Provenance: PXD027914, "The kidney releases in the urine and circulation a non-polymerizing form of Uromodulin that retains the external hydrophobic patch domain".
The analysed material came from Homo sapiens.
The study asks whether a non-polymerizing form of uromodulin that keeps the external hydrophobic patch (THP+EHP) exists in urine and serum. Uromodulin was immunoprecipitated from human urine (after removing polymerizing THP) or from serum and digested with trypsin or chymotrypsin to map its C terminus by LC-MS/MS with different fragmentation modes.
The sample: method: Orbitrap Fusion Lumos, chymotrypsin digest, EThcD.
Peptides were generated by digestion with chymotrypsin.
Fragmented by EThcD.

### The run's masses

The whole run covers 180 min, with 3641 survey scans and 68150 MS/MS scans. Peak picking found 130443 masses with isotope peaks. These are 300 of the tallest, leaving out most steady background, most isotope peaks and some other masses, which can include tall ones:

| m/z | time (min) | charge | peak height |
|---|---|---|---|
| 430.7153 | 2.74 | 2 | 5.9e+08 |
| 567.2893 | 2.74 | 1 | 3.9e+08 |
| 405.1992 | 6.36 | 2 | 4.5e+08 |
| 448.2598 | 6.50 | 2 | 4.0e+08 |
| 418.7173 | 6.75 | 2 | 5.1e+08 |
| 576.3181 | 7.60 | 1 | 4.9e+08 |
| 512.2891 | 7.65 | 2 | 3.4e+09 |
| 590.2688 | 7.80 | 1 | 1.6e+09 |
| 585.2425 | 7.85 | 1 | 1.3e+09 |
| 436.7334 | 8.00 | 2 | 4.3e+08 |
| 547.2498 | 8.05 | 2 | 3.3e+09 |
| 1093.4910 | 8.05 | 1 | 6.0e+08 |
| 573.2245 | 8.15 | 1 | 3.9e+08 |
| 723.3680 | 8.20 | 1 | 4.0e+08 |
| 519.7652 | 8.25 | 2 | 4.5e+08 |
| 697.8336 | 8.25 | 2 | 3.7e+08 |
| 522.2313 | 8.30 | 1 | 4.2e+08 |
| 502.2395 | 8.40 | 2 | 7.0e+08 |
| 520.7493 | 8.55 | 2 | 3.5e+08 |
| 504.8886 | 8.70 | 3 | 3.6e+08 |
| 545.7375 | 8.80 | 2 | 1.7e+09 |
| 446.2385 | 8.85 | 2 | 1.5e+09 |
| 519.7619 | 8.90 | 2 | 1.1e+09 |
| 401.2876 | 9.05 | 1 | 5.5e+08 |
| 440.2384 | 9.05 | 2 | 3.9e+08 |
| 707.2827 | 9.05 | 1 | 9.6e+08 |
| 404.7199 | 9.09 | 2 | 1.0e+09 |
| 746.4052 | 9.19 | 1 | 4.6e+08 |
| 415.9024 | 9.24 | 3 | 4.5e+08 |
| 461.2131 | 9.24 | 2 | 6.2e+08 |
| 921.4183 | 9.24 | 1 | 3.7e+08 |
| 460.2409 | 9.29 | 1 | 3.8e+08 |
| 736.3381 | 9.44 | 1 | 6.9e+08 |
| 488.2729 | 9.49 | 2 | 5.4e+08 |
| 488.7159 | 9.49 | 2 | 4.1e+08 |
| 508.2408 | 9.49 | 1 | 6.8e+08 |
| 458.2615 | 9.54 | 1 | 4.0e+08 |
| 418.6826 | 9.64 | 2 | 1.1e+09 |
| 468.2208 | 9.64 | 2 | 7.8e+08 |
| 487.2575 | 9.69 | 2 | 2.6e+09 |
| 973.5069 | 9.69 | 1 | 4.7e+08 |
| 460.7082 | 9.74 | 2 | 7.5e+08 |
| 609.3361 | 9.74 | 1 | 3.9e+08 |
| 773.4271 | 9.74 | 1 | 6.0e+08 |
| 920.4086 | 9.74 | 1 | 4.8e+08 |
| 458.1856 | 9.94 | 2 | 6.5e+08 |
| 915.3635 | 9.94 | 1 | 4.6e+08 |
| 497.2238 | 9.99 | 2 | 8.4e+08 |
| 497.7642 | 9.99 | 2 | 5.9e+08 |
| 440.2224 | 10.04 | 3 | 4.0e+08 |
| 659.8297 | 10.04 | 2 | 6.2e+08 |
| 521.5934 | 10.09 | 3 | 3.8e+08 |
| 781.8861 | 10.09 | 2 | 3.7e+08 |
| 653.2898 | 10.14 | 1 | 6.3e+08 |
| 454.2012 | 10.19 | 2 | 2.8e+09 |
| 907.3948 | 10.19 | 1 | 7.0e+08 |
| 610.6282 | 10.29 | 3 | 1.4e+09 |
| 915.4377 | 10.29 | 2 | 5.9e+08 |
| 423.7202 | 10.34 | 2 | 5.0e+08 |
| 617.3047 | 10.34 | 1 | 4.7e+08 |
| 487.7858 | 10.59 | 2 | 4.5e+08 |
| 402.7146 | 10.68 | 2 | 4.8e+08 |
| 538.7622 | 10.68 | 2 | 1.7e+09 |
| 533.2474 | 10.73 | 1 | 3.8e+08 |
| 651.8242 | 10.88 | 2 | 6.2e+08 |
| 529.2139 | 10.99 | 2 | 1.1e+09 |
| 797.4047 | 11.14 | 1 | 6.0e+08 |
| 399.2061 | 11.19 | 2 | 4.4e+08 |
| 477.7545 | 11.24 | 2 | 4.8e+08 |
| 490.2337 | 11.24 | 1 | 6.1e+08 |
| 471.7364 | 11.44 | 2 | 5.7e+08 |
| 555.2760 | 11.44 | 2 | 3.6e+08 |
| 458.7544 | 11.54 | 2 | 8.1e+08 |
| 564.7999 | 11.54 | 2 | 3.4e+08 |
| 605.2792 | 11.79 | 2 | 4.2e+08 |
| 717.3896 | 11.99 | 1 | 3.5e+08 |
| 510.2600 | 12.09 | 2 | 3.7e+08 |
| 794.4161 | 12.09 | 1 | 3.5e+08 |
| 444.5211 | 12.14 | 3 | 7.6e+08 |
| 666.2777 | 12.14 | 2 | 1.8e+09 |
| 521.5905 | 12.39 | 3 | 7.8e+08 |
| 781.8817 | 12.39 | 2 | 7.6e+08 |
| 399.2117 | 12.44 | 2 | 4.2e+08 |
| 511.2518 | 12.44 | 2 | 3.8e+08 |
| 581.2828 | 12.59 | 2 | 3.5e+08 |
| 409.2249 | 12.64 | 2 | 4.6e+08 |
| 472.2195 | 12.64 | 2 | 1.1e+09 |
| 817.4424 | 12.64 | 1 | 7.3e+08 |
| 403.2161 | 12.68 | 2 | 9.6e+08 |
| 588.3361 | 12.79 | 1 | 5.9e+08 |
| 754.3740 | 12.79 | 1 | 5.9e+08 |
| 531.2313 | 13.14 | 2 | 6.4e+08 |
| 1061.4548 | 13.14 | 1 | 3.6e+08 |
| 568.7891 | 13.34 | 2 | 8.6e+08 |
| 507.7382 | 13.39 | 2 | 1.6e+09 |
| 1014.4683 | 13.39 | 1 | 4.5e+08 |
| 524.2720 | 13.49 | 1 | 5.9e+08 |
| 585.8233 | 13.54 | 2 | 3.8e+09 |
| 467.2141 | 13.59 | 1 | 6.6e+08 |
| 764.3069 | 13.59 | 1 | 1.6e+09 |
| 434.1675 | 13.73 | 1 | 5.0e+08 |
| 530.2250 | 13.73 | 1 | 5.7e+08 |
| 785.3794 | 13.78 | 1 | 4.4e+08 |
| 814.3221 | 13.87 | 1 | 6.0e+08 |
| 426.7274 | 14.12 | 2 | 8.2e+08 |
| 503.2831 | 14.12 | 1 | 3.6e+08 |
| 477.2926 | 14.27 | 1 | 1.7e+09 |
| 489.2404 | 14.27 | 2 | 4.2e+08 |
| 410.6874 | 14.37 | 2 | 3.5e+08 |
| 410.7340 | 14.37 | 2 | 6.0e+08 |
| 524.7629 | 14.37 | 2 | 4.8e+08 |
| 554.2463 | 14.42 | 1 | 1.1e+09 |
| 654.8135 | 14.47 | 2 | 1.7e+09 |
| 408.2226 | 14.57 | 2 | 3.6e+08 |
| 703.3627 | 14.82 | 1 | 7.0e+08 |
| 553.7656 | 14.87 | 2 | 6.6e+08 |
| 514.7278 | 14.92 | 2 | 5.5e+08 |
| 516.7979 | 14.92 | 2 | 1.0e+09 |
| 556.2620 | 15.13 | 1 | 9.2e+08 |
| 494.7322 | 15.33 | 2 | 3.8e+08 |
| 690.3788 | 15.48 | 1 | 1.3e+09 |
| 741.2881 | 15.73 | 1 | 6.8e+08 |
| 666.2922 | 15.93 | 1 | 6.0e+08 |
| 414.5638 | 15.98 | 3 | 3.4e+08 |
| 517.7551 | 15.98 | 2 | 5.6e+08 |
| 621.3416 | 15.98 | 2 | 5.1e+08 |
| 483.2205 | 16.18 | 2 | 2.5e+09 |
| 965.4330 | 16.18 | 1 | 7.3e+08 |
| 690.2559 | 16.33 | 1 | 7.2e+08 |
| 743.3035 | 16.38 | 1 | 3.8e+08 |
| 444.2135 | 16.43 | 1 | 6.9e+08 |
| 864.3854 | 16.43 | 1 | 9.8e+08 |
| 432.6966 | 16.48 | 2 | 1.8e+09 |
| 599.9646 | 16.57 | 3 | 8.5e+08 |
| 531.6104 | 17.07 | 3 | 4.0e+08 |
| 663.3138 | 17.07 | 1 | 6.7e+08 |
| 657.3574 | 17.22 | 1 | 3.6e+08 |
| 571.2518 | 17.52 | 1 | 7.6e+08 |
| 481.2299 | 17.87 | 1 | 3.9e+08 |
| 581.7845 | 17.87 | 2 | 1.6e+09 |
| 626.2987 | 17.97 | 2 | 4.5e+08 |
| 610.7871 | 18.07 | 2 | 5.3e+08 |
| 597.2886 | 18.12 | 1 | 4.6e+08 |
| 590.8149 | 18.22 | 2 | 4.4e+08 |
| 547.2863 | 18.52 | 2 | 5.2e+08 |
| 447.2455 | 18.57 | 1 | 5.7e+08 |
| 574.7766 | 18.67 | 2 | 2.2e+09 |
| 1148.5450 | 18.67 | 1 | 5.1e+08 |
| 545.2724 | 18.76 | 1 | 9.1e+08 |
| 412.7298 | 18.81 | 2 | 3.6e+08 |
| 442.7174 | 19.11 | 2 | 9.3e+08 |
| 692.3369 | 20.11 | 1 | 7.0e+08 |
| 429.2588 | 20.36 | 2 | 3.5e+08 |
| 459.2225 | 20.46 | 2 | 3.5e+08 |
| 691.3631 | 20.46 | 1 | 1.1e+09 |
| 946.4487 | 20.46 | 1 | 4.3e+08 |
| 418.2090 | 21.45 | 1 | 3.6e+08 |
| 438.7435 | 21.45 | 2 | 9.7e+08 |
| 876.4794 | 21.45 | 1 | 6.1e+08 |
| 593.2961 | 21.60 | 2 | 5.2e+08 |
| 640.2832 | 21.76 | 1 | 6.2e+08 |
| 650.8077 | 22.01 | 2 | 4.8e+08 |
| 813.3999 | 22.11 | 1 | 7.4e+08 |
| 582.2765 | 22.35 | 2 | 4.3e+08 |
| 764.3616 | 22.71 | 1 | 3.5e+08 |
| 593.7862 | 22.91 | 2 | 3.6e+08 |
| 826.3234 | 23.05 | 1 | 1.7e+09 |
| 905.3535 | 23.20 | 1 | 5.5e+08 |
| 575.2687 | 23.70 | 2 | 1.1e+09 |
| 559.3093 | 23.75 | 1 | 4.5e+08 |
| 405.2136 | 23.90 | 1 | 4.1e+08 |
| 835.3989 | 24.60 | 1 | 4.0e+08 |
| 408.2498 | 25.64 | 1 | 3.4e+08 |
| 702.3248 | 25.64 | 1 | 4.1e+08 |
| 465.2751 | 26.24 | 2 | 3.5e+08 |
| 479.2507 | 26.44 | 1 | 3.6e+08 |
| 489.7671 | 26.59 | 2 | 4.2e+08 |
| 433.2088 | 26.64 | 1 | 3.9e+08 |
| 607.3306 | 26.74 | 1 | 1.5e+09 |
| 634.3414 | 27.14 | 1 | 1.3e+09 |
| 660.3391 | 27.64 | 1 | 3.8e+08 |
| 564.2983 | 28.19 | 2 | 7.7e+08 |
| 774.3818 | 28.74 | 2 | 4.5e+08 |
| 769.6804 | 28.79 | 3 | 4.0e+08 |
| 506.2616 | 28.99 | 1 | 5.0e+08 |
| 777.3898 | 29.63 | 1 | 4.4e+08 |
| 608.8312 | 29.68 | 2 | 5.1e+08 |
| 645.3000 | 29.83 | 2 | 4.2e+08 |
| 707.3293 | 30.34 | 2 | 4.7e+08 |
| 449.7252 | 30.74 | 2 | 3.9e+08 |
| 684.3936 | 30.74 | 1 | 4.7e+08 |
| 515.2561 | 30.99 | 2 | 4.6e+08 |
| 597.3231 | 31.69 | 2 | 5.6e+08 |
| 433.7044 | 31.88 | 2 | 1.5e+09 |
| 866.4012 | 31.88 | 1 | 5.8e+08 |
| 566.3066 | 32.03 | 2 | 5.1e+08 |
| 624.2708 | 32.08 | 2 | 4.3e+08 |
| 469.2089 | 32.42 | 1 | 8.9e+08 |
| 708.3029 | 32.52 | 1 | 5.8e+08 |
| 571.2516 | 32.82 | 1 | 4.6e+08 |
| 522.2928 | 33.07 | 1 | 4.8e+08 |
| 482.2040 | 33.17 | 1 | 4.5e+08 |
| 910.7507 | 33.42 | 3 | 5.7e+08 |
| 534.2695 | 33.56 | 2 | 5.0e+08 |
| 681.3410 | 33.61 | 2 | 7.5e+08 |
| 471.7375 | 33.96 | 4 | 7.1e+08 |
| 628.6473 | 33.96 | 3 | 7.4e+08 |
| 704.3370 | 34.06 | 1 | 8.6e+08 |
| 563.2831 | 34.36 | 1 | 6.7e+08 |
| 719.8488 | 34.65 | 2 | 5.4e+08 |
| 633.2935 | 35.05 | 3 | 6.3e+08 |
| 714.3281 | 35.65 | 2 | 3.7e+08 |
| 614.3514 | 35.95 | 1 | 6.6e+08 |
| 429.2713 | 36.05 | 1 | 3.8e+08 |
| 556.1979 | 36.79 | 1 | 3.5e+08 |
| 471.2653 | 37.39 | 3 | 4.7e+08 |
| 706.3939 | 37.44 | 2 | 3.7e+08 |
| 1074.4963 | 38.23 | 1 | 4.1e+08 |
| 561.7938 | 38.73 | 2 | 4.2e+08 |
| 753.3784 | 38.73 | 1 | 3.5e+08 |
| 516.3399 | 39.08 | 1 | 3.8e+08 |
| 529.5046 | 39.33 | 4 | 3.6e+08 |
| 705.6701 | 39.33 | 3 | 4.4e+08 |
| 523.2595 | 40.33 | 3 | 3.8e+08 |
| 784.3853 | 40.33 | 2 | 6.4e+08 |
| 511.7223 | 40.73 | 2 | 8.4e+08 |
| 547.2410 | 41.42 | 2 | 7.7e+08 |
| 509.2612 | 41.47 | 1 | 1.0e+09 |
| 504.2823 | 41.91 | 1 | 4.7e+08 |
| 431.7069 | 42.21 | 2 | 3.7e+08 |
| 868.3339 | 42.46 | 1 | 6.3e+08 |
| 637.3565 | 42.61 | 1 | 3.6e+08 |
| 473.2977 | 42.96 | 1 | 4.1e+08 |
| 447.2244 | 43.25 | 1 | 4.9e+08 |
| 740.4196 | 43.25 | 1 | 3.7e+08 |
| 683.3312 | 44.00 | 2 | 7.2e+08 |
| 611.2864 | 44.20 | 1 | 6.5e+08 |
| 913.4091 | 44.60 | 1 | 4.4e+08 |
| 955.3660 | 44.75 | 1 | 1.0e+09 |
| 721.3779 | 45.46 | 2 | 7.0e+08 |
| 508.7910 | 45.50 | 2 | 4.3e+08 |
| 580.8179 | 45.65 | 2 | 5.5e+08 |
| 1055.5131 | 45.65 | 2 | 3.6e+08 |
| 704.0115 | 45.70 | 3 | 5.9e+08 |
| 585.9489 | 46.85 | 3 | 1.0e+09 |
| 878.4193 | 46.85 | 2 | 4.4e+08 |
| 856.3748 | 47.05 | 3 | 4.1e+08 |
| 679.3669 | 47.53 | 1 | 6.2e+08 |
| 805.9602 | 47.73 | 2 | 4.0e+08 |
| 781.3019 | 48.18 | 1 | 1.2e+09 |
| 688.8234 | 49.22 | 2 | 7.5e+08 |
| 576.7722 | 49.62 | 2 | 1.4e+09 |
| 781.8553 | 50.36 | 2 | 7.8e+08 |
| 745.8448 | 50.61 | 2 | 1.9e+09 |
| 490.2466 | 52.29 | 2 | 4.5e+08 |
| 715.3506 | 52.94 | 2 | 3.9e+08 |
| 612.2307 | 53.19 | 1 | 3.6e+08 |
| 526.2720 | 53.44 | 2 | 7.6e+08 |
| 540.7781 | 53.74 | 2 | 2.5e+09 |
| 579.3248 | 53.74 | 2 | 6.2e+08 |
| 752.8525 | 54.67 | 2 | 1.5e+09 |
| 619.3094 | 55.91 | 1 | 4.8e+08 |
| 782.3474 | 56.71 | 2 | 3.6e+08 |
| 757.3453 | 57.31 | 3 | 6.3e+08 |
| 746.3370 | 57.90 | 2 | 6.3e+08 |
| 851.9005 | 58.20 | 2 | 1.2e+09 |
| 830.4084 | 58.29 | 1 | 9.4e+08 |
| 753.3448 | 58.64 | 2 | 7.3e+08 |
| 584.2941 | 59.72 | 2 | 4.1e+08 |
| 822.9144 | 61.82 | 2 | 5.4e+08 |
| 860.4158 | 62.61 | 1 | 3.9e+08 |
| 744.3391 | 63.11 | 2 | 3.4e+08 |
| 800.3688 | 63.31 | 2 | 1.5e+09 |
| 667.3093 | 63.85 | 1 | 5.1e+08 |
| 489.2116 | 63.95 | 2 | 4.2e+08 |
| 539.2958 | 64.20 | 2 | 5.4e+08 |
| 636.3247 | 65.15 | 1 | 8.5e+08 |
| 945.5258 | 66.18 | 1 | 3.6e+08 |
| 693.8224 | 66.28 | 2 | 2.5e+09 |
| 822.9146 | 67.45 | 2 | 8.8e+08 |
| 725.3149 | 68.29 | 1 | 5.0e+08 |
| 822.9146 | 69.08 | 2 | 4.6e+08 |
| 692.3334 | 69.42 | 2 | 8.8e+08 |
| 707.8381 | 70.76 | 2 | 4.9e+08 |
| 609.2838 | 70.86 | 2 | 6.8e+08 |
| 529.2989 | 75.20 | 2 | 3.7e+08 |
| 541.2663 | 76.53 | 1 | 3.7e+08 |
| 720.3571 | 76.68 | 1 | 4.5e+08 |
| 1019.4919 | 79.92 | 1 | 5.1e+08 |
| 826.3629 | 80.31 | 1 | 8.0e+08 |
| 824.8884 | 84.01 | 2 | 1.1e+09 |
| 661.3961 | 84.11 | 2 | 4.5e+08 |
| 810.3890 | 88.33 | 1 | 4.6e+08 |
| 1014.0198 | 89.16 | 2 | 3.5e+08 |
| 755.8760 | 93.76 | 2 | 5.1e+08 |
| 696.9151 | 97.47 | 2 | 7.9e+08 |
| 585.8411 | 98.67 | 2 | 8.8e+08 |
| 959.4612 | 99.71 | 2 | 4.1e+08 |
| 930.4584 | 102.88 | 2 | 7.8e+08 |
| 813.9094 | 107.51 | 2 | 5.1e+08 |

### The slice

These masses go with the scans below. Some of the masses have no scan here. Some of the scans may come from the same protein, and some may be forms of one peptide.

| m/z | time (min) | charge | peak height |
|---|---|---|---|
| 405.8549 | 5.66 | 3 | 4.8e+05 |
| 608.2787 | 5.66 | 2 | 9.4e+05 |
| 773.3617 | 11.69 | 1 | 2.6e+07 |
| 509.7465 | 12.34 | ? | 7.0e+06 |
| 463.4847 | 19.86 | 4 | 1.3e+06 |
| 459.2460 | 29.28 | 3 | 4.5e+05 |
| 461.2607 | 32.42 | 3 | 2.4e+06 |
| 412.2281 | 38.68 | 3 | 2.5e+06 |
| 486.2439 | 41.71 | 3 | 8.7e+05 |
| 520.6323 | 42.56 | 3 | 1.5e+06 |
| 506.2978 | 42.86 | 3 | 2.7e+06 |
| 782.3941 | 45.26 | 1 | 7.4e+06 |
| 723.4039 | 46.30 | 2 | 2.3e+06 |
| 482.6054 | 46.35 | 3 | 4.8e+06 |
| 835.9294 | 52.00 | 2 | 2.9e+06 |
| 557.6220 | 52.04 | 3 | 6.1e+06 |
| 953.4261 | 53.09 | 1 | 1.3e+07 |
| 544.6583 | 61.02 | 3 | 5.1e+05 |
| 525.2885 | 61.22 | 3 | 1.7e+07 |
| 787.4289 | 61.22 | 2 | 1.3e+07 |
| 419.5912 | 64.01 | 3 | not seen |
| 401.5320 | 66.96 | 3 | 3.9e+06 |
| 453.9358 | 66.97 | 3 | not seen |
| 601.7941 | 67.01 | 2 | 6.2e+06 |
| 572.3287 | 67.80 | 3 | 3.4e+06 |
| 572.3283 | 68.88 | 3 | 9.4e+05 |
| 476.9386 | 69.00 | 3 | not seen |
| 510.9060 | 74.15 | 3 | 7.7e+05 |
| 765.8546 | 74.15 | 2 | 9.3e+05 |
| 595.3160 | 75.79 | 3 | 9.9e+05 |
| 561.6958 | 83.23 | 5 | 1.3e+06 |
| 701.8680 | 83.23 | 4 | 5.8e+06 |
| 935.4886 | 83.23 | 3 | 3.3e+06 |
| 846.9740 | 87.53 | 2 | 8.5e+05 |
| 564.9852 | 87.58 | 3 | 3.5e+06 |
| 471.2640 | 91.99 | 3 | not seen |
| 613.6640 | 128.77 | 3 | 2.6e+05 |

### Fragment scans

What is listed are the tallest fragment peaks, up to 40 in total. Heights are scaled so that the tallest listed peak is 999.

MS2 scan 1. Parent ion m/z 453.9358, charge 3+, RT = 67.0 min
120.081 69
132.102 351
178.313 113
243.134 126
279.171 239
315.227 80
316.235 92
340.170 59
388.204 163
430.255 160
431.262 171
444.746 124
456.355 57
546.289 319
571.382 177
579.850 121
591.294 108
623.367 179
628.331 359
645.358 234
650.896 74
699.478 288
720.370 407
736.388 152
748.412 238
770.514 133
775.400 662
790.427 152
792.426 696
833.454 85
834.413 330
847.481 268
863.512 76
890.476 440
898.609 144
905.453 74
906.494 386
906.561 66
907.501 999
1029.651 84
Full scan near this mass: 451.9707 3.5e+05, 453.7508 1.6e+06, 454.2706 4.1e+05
First choice: ILVIDKAKMESL
Reliability: 0.99
Peak labels: {"y1": 132.102, "z5": 591.294, "z7": 790.427, "z8": 905.453, "c4": 456.355, "c5": 571.382, "c6": 699.478, "c7": 770.514, "c8": 898.609, "c9": 1029.651, "c10++": 579.850, "c11++": 623.367}

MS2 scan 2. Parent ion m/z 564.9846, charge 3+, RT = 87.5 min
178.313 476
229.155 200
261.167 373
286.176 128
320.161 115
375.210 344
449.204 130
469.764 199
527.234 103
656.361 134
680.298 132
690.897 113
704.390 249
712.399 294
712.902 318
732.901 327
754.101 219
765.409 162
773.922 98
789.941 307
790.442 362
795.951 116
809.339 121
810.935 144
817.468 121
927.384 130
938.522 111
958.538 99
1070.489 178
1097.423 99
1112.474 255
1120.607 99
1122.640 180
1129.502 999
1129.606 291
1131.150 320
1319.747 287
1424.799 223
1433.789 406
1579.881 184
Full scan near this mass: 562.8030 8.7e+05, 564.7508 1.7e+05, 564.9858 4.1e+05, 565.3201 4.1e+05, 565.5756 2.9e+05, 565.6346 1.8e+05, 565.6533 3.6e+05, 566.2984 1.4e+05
First choice: SRNRLAELPADALGPL
Reliability: 0.90
Peak labels: {"y2": 229.155, "y3": 286.176, "y7": 656.361, "z13": 1319.747, "z14": 1433.789, "b13++": 704.390, "b14++": 732.901, "c2": 261.167, "c3": 375.210, "c13": 1424.799, "c13++": 712.902, "c15++": 789.941, "c15++ isotope": 790.442}

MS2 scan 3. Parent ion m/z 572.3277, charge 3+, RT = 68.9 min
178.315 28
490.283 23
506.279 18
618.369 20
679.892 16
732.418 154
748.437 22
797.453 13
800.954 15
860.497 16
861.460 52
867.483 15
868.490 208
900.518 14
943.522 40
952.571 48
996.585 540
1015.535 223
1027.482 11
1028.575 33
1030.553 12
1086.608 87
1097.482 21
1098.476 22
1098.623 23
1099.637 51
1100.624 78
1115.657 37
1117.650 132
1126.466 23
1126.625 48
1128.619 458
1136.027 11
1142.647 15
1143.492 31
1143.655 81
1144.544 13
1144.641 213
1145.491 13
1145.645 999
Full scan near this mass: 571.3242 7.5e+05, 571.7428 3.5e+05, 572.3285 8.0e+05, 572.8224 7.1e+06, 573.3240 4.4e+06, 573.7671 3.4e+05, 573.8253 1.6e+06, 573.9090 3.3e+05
First choice: ARTGKSIEQLEKELL
Reliability: 0.90
Peak labels: {"z9": 1098.623, "c6": 618.369, "c8": 860.497, "c12++": 679.892, "c14++": 800.954}

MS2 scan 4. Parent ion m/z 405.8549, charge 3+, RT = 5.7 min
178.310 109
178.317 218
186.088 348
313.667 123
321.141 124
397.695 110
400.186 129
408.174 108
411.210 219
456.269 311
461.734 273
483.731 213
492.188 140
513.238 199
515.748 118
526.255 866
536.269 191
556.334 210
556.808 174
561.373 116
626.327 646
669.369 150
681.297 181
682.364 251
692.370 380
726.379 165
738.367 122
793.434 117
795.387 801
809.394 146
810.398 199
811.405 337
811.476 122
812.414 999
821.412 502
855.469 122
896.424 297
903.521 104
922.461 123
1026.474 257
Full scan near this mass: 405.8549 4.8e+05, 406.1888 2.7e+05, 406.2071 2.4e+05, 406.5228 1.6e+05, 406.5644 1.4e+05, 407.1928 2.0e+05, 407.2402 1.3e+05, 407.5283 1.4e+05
First choice: SSESKRETEY
Reliability: 0.99
Peak labels: {"z5": 681.297, "z6": 809.394, "z7": 896.424, "z8++": 513.238, "c3": 321.141, "c4": 408.174, "c5": 536.269, "c6": 692.370, "c7": 821.412, "c7++": 411.210, "c8": 922.461, "c8++": 461.734, "c9++": 526.255, "z6+H": 810.398, "z8+H": 1026.474}

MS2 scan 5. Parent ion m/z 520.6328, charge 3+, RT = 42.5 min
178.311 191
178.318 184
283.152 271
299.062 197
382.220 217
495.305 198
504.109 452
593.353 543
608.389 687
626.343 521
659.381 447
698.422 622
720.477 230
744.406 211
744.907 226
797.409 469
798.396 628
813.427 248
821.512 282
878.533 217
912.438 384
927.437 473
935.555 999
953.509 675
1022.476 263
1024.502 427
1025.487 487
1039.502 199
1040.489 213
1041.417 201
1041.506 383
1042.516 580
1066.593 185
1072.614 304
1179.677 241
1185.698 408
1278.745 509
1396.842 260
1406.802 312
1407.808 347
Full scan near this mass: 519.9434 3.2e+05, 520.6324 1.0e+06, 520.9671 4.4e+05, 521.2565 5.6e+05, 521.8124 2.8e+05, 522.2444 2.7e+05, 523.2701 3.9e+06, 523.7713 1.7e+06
First choice: HQVIIRGGGHILPY
Reliability: 0.99
Peak labels: {"y8": 813.427, "z5": 626.343, "z8": 797.409, "z9": 953.509, "z10": 1066.593, "z11": 1179.677, "z12": 1278.745, "z13": 1406.802, "c2": 283.152, "c3": 382.220, "c4": 495.305, "c5": 608.389, "c7": 821.512, "c8": 878.533, "c9": 935.555, "c10": 1072.614, "c11": 1185.698, "c11++": 593.353, "c13++": 698.422, "z13+H": 1407.808}

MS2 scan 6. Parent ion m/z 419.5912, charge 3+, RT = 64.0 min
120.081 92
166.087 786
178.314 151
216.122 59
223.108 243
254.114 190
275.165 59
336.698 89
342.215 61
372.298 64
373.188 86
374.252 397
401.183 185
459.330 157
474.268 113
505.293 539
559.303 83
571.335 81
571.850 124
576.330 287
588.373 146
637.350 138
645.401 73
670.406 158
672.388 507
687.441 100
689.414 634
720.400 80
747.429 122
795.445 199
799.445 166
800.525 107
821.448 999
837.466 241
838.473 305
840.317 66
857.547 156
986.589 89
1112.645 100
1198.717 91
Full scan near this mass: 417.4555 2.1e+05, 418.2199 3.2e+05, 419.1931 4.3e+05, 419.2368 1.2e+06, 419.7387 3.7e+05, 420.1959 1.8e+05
First choice: KLISEVIGERL
Reliability: 0.99
Peak labels: {"y4": 474.268, "z7": 799.445, "z10": 1112.645, "c3": 372.298, "c4": 459.330, "c5": 588.373, "c6": 687.441, "c7": 800.525, "c8": 857.547, "c9": 986.589, "c10++": 571.850}

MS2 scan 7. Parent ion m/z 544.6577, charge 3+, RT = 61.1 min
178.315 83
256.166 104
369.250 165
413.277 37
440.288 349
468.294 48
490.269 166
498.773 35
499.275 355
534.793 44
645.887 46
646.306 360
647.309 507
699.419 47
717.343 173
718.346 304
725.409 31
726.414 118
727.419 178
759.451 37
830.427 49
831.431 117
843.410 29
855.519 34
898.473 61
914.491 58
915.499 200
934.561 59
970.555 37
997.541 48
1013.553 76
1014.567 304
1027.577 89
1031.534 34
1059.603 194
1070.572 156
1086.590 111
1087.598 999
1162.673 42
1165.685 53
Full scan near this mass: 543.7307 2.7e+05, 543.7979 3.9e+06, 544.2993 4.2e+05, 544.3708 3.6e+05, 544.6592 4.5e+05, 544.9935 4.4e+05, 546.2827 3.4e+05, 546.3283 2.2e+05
First choice: IHSLNPVREVKINL
Reliability: 0.90
Peak labels: {"z6": 699.419, "z7": 855.519, "z10": 1165.685, "c4": 468.294, "c8": 934.561, "c10": 1162.673, "c11++": 645.887, "c13++": 759.451}

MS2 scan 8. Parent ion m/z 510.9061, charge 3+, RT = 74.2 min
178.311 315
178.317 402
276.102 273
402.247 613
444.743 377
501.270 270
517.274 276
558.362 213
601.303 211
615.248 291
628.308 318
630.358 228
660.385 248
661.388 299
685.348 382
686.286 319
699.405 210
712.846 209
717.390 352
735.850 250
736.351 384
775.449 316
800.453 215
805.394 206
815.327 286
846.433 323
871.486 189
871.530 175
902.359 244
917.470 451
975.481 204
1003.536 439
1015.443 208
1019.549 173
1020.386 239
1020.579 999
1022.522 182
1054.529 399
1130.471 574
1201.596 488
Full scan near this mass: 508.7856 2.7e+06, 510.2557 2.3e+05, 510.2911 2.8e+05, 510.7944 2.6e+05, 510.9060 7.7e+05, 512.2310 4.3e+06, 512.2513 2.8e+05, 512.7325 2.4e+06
First choice: DLRDLSEAHFAPC(cam)
Reliability: 0.99
Peak labels: {"y2": 276.102, "z5": 615.248, "z6": 686.286, "z7": 815.327, "z8": 902.359, "z9": 1015.443, "z10": 1130.471, "b11++": 628.308, "c3": 402.247, "c4": 517.274, "c5": 630.358, "c6": 717.390, "c7": 846.433, "c8": 917.470, "c9": 1054.529, "c10": 1201.596, "c10++": 601.303, "c12++": 685.348}

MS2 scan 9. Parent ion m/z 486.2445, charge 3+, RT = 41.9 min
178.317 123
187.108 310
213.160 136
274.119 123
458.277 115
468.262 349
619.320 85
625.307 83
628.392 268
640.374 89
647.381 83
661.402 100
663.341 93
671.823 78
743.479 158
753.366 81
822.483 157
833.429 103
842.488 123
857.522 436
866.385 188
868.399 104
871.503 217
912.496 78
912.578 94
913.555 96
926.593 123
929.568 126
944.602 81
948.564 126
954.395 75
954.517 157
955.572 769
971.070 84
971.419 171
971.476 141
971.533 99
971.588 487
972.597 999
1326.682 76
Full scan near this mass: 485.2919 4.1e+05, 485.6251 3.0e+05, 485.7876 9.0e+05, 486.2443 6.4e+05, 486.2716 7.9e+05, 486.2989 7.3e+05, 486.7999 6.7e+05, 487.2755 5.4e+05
First choice: DHNQLQEVKAGAF
Reliability: 0.90
Peak labels: {"z8": 833.429, "z12++": 663.341, "c5": 625.307, "c6": 753.366, "c11++": 619.320, "z12+H": 1326.682}

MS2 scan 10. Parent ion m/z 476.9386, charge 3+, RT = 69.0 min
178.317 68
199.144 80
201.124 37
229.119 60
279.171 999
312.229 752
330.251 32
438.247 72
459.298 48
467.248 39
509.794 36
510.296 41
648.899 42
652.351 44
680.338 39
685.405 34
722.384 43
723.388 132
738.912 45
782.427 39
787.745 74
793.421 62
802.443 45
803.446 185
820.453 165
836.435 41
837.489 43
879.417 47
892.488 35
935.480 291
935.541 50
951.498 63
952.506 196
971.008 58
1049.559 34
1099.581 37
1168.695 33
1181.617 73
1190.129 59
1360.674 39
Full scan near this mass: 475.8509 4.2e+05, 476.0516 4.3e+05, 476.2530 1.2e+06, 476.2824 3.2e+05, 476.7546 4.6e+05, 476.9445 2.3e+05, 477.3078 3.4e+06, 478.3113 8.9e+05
First choice: QHKGLVDKFPLF
Reliability: 0.60
Peak labels: {"y2": 279.171, "z9++": 510.296}

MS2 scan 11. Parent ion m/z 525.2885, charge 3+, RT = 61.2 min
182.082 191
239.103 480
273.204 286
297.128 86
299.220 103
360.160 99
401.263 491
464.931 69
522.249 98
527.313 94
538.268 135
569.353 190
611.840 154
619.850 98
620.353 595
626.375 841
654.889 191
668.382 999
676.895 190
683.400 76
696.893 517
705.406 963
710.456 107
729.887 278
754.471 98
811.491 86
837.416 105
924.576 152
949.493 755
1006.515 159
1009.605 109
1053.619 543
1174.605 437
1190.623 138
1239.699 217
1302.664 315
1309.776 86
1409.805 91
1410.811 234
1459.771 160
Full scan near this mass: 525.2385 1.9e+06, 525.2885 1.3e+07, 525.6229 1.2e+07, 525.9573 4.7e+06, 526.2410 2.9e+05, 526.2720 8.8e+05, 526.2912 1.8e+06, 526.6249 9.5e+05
First choice: VRQAPGKGLEWIGY
Reliability: 0.99
Peak labels: {"y1": 182.082, "y2": 239.103, "y4": 538.268, "y7": 837.416, "y11": 1190.623, "z4": 522.249, "z8": 949.493, "z9": 1006.515, "z11": 1174.605, "z12": 1302.664, "z13++": 729.887, "b11++": 611.840, "b12++": 668.382, "b13++": 696.893, "c2": 273.204, "c3": 401.263, "c5": 569.353, "c6": 626.375, "c7": 754.471, "c8": 811.491, "c9": 924.576, "c10": 1053.619, "c10++": 527.313, "c11": 1239.699, "c11++": 620.353, "c12++": 676.895, "c13": 1409.805, "c13++": 705.406, "z13+H": 1459.771}

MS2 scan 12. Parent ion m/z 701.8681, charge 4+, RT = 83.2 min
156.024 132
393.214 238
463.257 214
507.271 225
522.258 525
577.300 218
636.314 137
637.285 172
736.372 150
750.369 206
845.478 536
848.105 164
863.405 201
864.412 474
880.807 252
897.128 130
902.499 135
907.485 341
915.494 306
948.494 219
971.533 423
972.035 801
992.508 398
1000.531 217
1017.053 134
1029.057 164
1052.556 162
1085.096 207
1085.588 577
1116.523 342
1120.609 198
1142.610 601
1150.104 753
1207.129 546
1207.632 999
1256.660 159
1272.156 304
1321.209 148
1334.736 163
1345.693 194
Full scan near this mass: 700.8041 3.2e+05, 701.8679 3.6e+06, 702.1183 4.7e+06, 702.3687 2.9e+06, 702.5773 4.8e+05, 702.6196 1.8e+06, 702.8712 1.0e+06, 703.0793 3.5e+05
First choice: VFEEDIGGKKLTEIINTQHENVKY
Reliability: 0.99
Peak labels: {"y15++": 915.494, "z4": 507.271, "z5": 636.314, "z9": 1116.523, "z12++": 736.372, "z15++": 907.485, "z16++": 971.533, "z19++": 1085.096, "z20++": 1142.610, "z22+++": 848.105, "z23+++": 897.128, "c3": 393.214, "c4": 522.258, "c5": 637.285, "c6": 750.369, "c8": 864.412, "c9": 992.508, "c10": 1120.609, "c12": 1334.736, "c15++": 845.478, "c16++": 902.499, "c18++": 1017.053, "c19++": 1085.588, "c20++": 1150.104, "c21++": 1207.129, "c22++": 1256.660, "c23+++": 880.807, "c8-H": 863.405, "z16++ isotope": 972.035, "c21++ isotope": 1207.632}

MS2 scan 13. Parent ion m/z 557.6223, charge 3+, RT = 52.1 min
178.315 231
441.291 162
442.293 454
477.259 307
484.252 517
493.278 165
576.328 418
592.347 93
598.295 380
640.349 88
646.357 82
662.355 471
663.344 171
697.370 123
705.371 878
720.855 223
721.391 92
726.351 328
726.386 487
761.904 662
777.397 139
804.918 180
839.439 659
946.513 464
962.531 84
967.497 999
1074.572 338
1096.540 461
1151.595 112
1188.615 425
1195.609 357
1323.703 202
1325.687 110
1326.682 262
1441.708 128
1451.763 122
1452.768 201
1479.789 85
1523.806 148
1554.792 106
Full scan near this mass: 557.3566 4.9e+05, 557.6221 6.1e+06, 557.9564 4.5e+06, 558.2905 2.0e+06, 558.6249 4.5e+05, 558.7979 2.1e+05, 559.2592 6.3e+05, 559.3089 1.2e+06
Relative to scan 9, the neutral mass is about 214.13 Da heavier. Shared peaks include that scan's z12++. Shifted by that mass, divided by the ion's charge: that scan's c5 to 839.439 (c7 here), c6 to 967.497 (c8 here), c11++ to 726.386 (c13++ here).
First choice: TLDHNQLQEVKAGAF
Reliability: 0.99
Peak labels: {"y5": 493.278, "y6": 592.347, "y7": 721.391, "y9": 962.531, "z5": 477.259, "z6": 576.328, "z7": 705.371, "z9": 946.513, "z10": 1074.572, "z11": 1188.615, "z12++": 663.344, "z13++": 720.855, "z14++": 777.397, "c4": 484.252, "c5": 598.295, "c6": 726.351, "c7": 839.439, "c8": 967.497, "c9": 1096.540, "c10": 1195.609, "c11": 1323.703, "c11++": 662.355, "c13": 1451.763, "c13++": 726.386, "c14++": 761.904, "z12+H": 1326.682, "z13+H": 1441.708, "z14+H": 1554.792, "c13 isotope": 1452.768}

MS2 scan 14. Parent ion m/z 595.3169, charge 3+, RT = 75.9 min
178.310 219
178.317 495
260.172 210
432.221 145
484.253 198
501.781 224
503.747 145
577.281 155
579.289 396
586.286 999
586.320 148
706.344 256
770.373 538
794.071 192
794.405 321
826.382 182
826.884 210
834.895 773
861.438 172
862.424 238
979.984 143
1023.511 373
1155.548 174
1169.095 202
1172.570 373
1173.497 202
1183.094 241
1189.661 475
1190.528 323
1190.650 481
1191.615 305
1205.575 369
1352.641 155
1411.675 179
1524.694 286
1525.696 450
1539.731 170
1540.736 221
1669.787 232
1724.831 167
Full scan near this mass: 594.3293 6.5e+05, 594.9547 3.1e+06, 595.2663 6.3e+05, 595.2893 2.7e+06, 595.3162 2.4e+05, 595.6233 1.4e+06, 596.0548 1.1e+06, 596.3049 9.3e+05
First choice: TLDHNQLQEVKAGAFL
Reliability: 0.60
Peak labels: {"c4": 484.253}

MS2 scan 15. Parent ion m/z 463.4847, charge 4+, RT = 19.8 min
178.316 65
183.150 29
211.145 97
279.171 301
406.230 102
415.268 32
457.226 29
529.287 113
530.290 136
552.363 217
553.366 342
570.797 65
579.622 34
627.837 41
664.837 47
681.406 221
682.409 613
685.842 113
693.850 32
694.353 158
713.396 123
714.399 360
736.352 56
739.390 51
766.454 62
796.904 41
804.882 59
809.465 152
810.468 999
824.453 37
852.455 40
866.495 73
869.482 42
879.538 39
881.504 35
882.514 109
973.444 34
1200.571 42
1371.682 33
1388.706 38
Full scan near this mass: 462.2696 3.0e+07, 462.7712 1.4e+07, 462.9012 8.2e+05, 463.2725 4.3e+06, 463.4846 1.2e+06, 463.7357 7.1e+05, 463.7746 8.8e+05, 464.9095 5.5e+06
First choice: NQDYPIHSVEDRHKL
Reliability: 0.90
Peak labels: {"z12++": 739.390, "z13++": 796.904, "c10": 1200.571, "c12++": 736.352, "c13++": 804.882}

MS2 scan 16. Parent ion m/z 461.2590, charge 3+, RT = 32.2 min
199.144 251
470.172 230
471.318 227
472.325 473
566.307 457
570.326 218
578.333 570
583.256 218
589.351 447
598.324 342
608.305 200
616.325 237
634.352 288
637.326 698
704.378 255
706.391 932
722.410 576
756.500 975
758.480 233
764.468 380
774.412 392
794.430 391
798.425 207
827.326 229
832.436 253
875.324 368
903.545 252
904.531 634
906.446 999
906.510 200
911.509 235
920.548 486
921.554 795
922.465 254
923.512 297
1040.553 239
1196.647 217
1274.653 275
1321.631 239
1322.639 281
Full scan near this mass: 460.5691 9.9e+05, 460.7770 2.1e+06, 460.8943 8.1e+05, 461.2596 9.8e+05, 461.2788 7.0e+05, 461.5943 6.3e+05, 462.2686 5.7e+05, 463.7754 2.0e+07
First choice: IGKIC(cam)DQLKGHL
Reliability: 0.90
Peak labels: {"z7": 794.430, "z10++": 598.324, "c5": 589.351, "c6": 704.378, "c7": 832.436, "c11++": 634.352, "z10+H": 1196.647}

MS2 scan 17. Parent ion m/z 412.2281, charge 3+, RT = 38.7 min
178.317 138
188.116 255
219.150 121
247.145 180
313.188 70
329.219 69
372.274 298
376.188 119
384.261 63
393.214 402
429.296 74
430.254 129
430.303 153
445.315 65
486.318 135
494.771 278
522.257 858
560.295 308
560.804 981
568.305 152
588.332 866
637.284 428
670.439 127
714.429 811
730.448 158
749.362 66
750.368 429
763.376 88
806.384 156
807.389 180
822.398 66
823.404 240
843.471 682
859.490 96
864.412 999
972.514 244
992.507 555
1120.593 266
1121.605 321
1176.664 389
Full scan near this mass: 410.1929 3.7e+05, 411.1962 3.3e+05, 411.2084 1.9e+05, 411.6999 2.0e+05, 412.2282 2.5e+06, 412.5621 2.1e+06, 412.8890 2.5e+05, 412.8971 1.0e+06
Compared with scan 12, this peptide measures about 1569.78 Da lighter. The peaks in common include that scan's c3, c4, c5, c6, c8, c9 and c10.
First choice: VFEEDIGGKKL
Reliability: 0.99
Peak labels: {"y4": 445.315, "y7": 730.448, "y8": 859.490, "y9++": 494.771, "y10++": 568.305, "z3": 372.274, "z4": 429.296, "z5": 486.318, "z7": 714.429, "z8": 843.471, "z9": 972.514, "z10++": 560.295, "b2": 247.145, "b3": 376.188, "c3": 393.214, "c4": 522.257, "c5": 637.284, "c6": 750.368, "c7": 807.389, "c8": 864.412, "c9": 992.507, "c10": 1120.593, "c10++": 560.804, "z4+H": 430.303, "c6-H": 749.362, "c7-H": 806.384, "a2": 219.150, "c10 isotope": 1121.605}

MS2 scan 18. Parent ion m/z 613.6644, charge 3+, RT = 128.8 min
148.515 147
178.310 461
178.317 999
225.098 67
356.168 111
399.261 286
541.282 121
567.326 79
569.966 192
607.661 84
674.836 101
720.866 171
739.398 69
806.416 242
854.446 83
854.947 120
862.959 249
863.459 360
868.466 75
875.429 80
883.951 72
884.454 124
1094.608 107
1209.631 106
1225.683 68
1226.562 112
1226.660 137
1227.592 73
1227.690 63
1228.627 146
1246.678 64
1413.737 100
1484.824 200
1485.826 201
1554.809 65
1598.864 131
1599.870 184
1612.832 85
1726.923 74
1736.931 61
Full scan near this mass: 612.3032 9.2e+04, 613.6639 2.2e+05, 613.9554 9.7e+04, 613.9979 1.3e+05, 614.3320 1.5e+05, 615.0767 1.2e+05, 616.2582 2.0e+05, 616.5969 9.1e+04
First choice: SHNRVAGLLEDTFPGLL
Reliability: 0.99
Peak labels: {"y4": 399.261, "z8": 875.429, "z14": 1484.824, "z15": 1598.864, "z16++": 868.466, "b2": 225.098, "b13++": 720.866, "b16++": 854.446, "c3": 356.168, "c7": 739.398, "c10": 1094.608, "c11": 1209.631, "c14": 1554.809, "c15++": 806.416, "c16++": 862.959, "z14+H": 1485.826, "z15+H": 1599.870, "z16+H": 1736.931, "p-H2O+++": 607.661, "b16++ isotope": 854.947, "c16++ isotope": 863.459}

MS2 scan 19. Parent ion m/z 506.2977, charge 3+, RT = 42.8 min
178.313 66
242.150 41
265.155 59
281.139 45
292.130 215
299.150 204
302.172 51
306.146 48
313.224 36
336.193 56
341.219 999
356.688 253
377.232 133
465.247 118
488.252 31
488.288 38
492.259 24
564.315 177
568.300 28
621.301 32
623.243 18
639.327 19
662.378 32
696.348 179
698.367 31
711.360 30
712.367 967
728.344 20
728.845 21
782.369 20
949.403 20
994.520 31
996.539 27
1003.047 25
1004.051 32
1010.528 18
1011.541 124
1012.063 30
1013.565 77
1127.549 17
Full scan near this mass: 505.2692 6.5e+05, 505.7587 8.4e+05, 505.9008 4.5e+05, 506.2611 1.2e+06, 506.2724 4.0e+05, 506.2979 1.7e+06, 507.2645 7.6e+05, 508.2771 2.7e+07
First choice: unidentified

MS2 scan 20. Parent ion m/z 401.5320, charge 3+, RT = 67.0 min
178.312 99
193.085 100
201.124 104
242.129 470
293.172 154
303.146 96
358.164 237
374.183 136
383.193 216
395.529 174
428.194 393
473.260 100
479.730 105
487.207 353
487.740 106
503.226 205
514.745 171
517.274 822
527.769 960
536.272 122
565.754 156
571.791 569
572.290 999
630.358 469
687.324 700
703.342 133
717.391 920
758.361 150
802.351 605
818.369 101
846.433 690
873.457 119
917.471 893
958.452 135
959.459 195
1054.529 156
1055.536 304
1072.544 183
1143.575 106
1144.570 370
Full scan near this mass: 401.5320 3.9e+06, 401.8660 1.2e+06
Compared with scan 8, this peptide measures about 328.12 Da lighter. Recurring here: that scan's c4, c5, c6, c7, c8 and c9. Moved by the same mass: that scan's z6 to 358.164 (z3 here), z7 to 487.207 (z4 here), z9 to 687.324 (z6 here), z10 to 802.351 (z7 here).
First choice: DLRDLSEAHF
Reliability: 0.99
Peak labels: {"y2": 303.146, "y3": 374.183, "y4": 503.226, "y6": 703.342, "y7": 818.369, "y8++": 487.740, "z3": 358.164, "z4": 487.207, "z6": 687.324, "z7": 802.351, "z8": 958.452, "z8++": 479.730, "z9++": 536.272, "c4": 517.274, "c5": 630.358, "c6": 717.391, "c7": 846.433, "c8": 917.471, "c9": 1054.529, "c9++": 527.769, "z8+H": 959.459, "z9+H": 1072.544, "a2": 201.124, "p-H2O+++": 395.529}

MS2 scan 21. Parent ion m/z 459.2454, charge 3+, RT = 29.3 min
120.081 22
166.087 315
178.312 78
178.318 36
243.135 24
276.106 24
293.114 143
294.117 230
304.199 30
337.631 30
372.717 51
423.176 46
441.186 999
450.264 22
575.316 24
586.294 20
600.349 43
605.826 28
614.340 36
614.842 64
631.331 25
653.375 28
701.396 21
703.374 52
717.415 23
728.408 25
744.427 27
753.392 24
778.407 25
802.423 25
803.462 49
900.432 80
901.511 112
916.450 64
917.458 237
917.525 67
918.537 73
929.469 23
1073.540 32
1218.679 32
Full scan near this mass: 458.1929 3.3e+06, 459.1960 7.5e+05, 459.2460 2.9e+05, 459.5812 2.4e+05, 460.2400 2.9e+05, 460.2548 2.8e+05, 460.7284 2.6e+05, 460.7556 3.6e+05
First choice: TGKGVDQEPKGIF
Reliability: 0.99
Peak labels: {"y1": 166.087, "z7": 802.423, "z8": 917.458, "z10": 1073.540, "b12++": 605.826, "c3": 304.199, "c6": 575.316, "c7": 703.374, "c9": 929.469, "c12++": 614.340, "y8-NH3": 916.450, "imm(F)": 120.081}

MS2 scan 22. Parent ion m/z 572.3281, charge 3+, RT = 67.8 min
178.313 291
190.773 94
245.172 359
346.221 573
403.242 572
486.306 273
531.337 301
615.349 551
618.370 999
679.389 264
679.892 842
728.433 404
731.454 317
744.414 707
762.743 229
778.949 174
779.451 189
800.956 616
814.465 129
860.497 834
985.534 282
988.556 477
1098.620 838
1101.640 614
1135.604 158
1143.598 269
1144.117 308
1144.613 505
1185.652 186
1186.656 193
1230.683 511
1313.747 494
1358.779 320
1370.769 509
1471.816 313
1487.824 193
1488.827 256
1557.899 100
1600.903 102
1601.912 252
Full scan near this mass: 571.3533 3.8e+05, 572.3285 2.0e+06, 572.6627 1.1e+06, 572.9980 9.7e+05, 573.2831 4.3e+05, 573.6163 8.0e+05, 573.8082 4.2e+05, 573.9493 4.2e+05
The same precursor as scan 3. Recurring here: that scan's c6, c8, c12++, c14++ and z9.
First choice: ARTGKSIEQLEKELL
Reliability: 0.99
Peak labels: {"y13": 1487.824, "y13++": 744.414, "z4": 486.306, "z5": 615.349, "z6": 728.433, "z8": 985.534, "z9": 1098.620, "z10": 1185.652, "z11": 1313.747, "z12": 1370.769, "z13": 1471.816, "z14++": 814.465, "c2": 245.172, "c3": 346.221, "c4": 403.242, "c5": 531.337, "c6": 618.370, "c7": 731.454, "c8": 860.497, "c9": 988.556, "c10": 1101.640, "c11": 1230.683, "c12": 1358.779, "c12++": 679.892, "c14": 1600.903, "c14++": 800.956, "z10+H": 1186.656, "y13 isotope": 1488.827}

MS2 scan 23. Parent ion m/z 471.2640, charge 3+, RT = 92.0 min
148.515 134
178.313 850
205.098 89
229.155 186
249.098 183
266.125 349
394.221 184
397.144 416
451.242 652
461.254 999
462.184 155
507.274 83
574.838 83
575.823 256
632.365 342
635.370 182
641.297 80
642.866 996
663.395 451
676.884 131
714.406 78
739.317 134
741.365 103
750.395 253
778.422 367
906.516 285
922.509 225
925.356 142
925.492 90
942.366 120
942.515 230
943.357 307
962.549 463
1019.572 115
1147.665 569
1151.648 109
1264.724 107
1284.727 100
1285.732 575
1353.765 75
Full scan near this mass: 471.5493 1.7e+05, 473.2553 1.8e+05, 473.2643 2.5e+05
First choice: (pyro)-QHKGLVDKFPLF
Reliability: 0.99
Peak labels: {"z4": 507.274, "z5": 635.370, "z6": 750.395, "z8": 962.549, "z9": 1019.572, "z10": 1147.665, "z11": 1284.727, "z11++": 642.866, "b2": 249.098, "c2": 266.125, "c3": 394.221, "c4": 451.242, "c6": 663.395, "c7": 778.422, "c8": 906.516, "c10++": 575.823, "c11++": 632.365, "z11+H": 1285.732}

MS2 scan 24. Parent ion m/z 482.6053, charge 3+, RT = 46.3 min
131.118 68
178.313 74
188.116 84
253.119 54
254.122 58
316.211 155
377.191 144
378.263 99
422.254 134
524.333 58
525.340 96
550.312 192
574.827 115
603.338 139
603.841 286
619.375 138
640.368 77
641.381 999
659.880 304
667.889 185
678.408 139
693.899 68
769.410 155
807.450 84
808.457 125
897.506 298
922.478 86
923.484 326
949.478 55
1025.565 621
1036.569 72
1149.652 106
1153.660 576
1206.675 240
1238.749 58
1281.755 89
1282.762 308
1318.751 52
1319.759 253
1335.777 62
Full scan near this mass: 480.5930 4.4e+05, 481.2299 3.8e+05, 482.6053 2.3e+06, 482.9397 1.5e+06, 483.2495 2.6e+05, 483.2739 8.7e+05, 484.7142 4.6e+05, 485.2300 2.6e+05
First choice: (pyro)-QIGLLDEKQKKY
Reliability: 0.99
Peak labels: {"y11++": 667.889, "z3": 422.254, "z4": 550.312, "z5": 678.408, "z6": 807.450, "z7": 922.478, "z9++": 574.827, "z10++": 603.338, "z11": 1318.751, "z11++": 659.880, "c5": 525.340, "c6": 640.368, "c7": 769.410, "c8": 897.506, "c9": 1025.565, "c10": 1153.660, "c11": 1281.755, "c11++": 641.381, "z6+H": 808.457, "z7+H": 923.484, "z8+H": 1036.569, "z9+H": 1149.652, "z10+H": 1206.675, "z11+H": 1319.759, "c5-H": 524.333}

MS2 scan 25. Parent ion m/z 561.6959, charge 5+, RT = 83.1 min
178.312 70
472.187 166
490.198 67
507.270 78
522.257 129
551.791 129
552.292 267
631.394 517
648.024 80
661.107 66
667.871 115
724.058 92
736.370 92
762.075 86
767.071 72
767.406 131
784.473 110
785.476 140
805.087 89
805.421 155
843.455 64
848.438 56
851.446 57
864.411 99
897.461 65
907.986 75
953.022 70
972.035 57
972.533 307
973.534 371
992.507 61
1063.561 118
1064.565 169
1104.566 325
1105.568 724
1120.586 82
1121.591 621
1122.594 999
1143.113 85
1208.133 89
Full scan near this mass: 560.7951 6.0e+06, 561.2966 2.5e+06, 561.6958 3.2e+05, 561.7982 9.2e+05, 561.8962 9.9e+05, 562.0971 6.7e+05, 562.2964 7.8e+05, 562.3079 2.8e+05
Same neutral mass as scan 12, in a different charge state and at about the same time. The peaks in common include scan 12's c4, c8, c9, z4 and z12++.
First choice: VFEEDIGGKKLTEIINTQHENVKY
Reliability: 0.90
Peak labels: {"y14++": 851.446, "z4": 507.270, "z12++": 736.370, "z16+++": 648.024, "z20+++": 762.075, "b10++": 552.292, "c4": 522.257, "c8": 864.411, "c9": 992.507, "c12++": 667.871, "c17++": 953.022, "c19+++": 724.058, "c20+++": 767.071, "c21+++": 805.087, "c20+++ isotope": 767.406, "c21+++ isotope": 805.421}

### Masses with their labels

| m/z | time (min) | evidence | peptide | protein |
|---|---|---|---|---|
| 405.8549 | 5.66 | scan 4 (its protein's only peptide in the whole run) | SSESKRETEY | IGFBP3 (rests on one peptide) |
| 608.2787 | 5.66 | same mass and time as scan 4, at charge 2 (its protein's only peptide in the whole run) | SSESKRETEY | IGFBP3 (rests on one peptide) |
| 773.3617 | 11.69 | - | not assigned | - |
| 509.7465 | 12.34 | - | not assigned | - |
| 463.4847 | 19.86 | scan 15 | NQDYPIHSVEDRHKL | GATM |
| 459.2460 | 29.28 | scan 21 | TGKGVDQEPKGIF | CDH13 |
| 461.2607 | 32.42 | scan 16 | IGKIC(cam)DQLKGHL | GPD1 |
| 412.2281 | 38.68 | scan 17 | VFEEDIGGKKL | GPD1 |
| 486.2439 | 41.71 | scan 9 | DHNQLQEVKAGAF | IGFALS |
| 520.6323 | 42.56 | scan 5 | HQVIIRGGGHILPY | CPVL |
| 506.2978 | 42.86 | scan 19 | not assigned | - |
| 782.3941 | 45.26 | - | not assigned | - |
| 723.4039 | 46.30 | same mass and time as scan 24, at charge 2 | (pyro)-QIGLLDEKQKKY | CPVL |
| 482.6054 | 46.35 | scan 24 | (pyro)-QIGLLDEKQKKY | CPVL |
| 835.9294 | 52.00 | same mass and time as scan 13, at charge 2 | TLDHNQLQEVKAGAF | IGFALS |
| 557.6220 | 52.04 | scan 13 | TLDHNQLQEVKAGAF | IGFALS |
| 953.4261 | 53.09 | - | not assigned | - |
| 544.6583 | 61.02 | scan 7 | IHSLNPVREVKINL | CPVL |
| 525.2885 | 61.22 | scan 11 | VRQAPGKGLEWIGY | - |
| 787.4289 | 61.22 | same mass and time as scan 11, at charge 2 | VRQAPGKGLEWIGY | - |
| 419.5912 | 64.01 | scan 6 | KLISEVIGERL | GPD1 |
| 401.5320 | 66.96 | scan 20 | DLRDLSEAHF | IGFALS |
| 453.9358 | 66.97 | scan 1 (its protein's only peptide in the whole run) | ILVIDKAKMESL | C8A (rests on one peptide) |
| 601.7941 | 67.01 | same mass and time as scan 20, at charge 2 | DLRDLSEAHF | IGFALS |
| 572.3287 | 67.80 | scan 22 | ARTGKSIEQLEKELL | GPD1 |
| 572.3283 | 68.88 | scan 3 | ARTGKSIEQLEKELL | GPD1 |
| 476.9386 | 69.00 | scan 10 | QHKGLVDKFPLF (uncertain) | GPD1, if the peptide is right |
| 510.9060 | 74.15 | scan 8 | DLRDLSEAHFAPC(cam) | IGFALS |
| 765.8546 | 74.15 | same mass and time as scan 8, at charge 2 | DLRDLSEAHFAPC(cam) | IGFALS |
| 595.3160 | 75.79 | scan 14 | TLDHNQLQEVKAGAFL (uncertain) | IGFALS, if the peptide is right |
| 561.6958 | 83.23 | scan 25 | VFEEDIGGKKLTEIINTQHENVKY | GPD1 |
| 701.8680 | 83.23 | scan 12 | VFEEDIGGKKLTEIINTQHENVKY | GPD1 |
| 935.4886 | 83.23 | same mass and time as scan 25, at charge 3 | VFEEDIGGKKLTEIINTQHENVKY | GPD1 |
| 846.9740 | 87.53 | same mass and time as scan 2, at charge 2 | SRNRLAELPADALGPL | IGFALS |
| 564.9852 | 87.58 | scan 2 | SRNRLAELPADALGPL | IGFALS |
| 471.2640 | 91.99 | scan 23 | (pyro)-QHKGLVDKFPLF | GPD1 |
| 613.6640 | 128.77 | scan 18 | SHNRVAGLLEDTFPGLL | IGFALS |

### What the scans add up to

- Scans 2, 8, 9, 13, 18 and 20: 6 peptides of Insulin-like growth factor-binding protein complex acid labile subunit (IGFALS, P35858). These scans cover residues 274-290, 344-358, 466-481 and 593-605 of its 605 residues. Scan 14 may belong here too.
- Scans 3, 6, 12, 16, 17, 22, 23 and 25: 6 peptides of Glycerol-3-phosphate dehydrogenase [NAD(+)], cytoplasmic (GPD1, P21695). These scans cover residues 40-63, 98-109, 130-140, 278-292 and 311-322 of its 349 residues. Scan 10 may belong here too.
- Scans 5, 7 and 24: 3 peptides of Probable serine carboxypeptidase CPVL (CPVL, Q9H3G5). These scans cover residues 217-230, 255-266 and 439-452 of its 476 residues.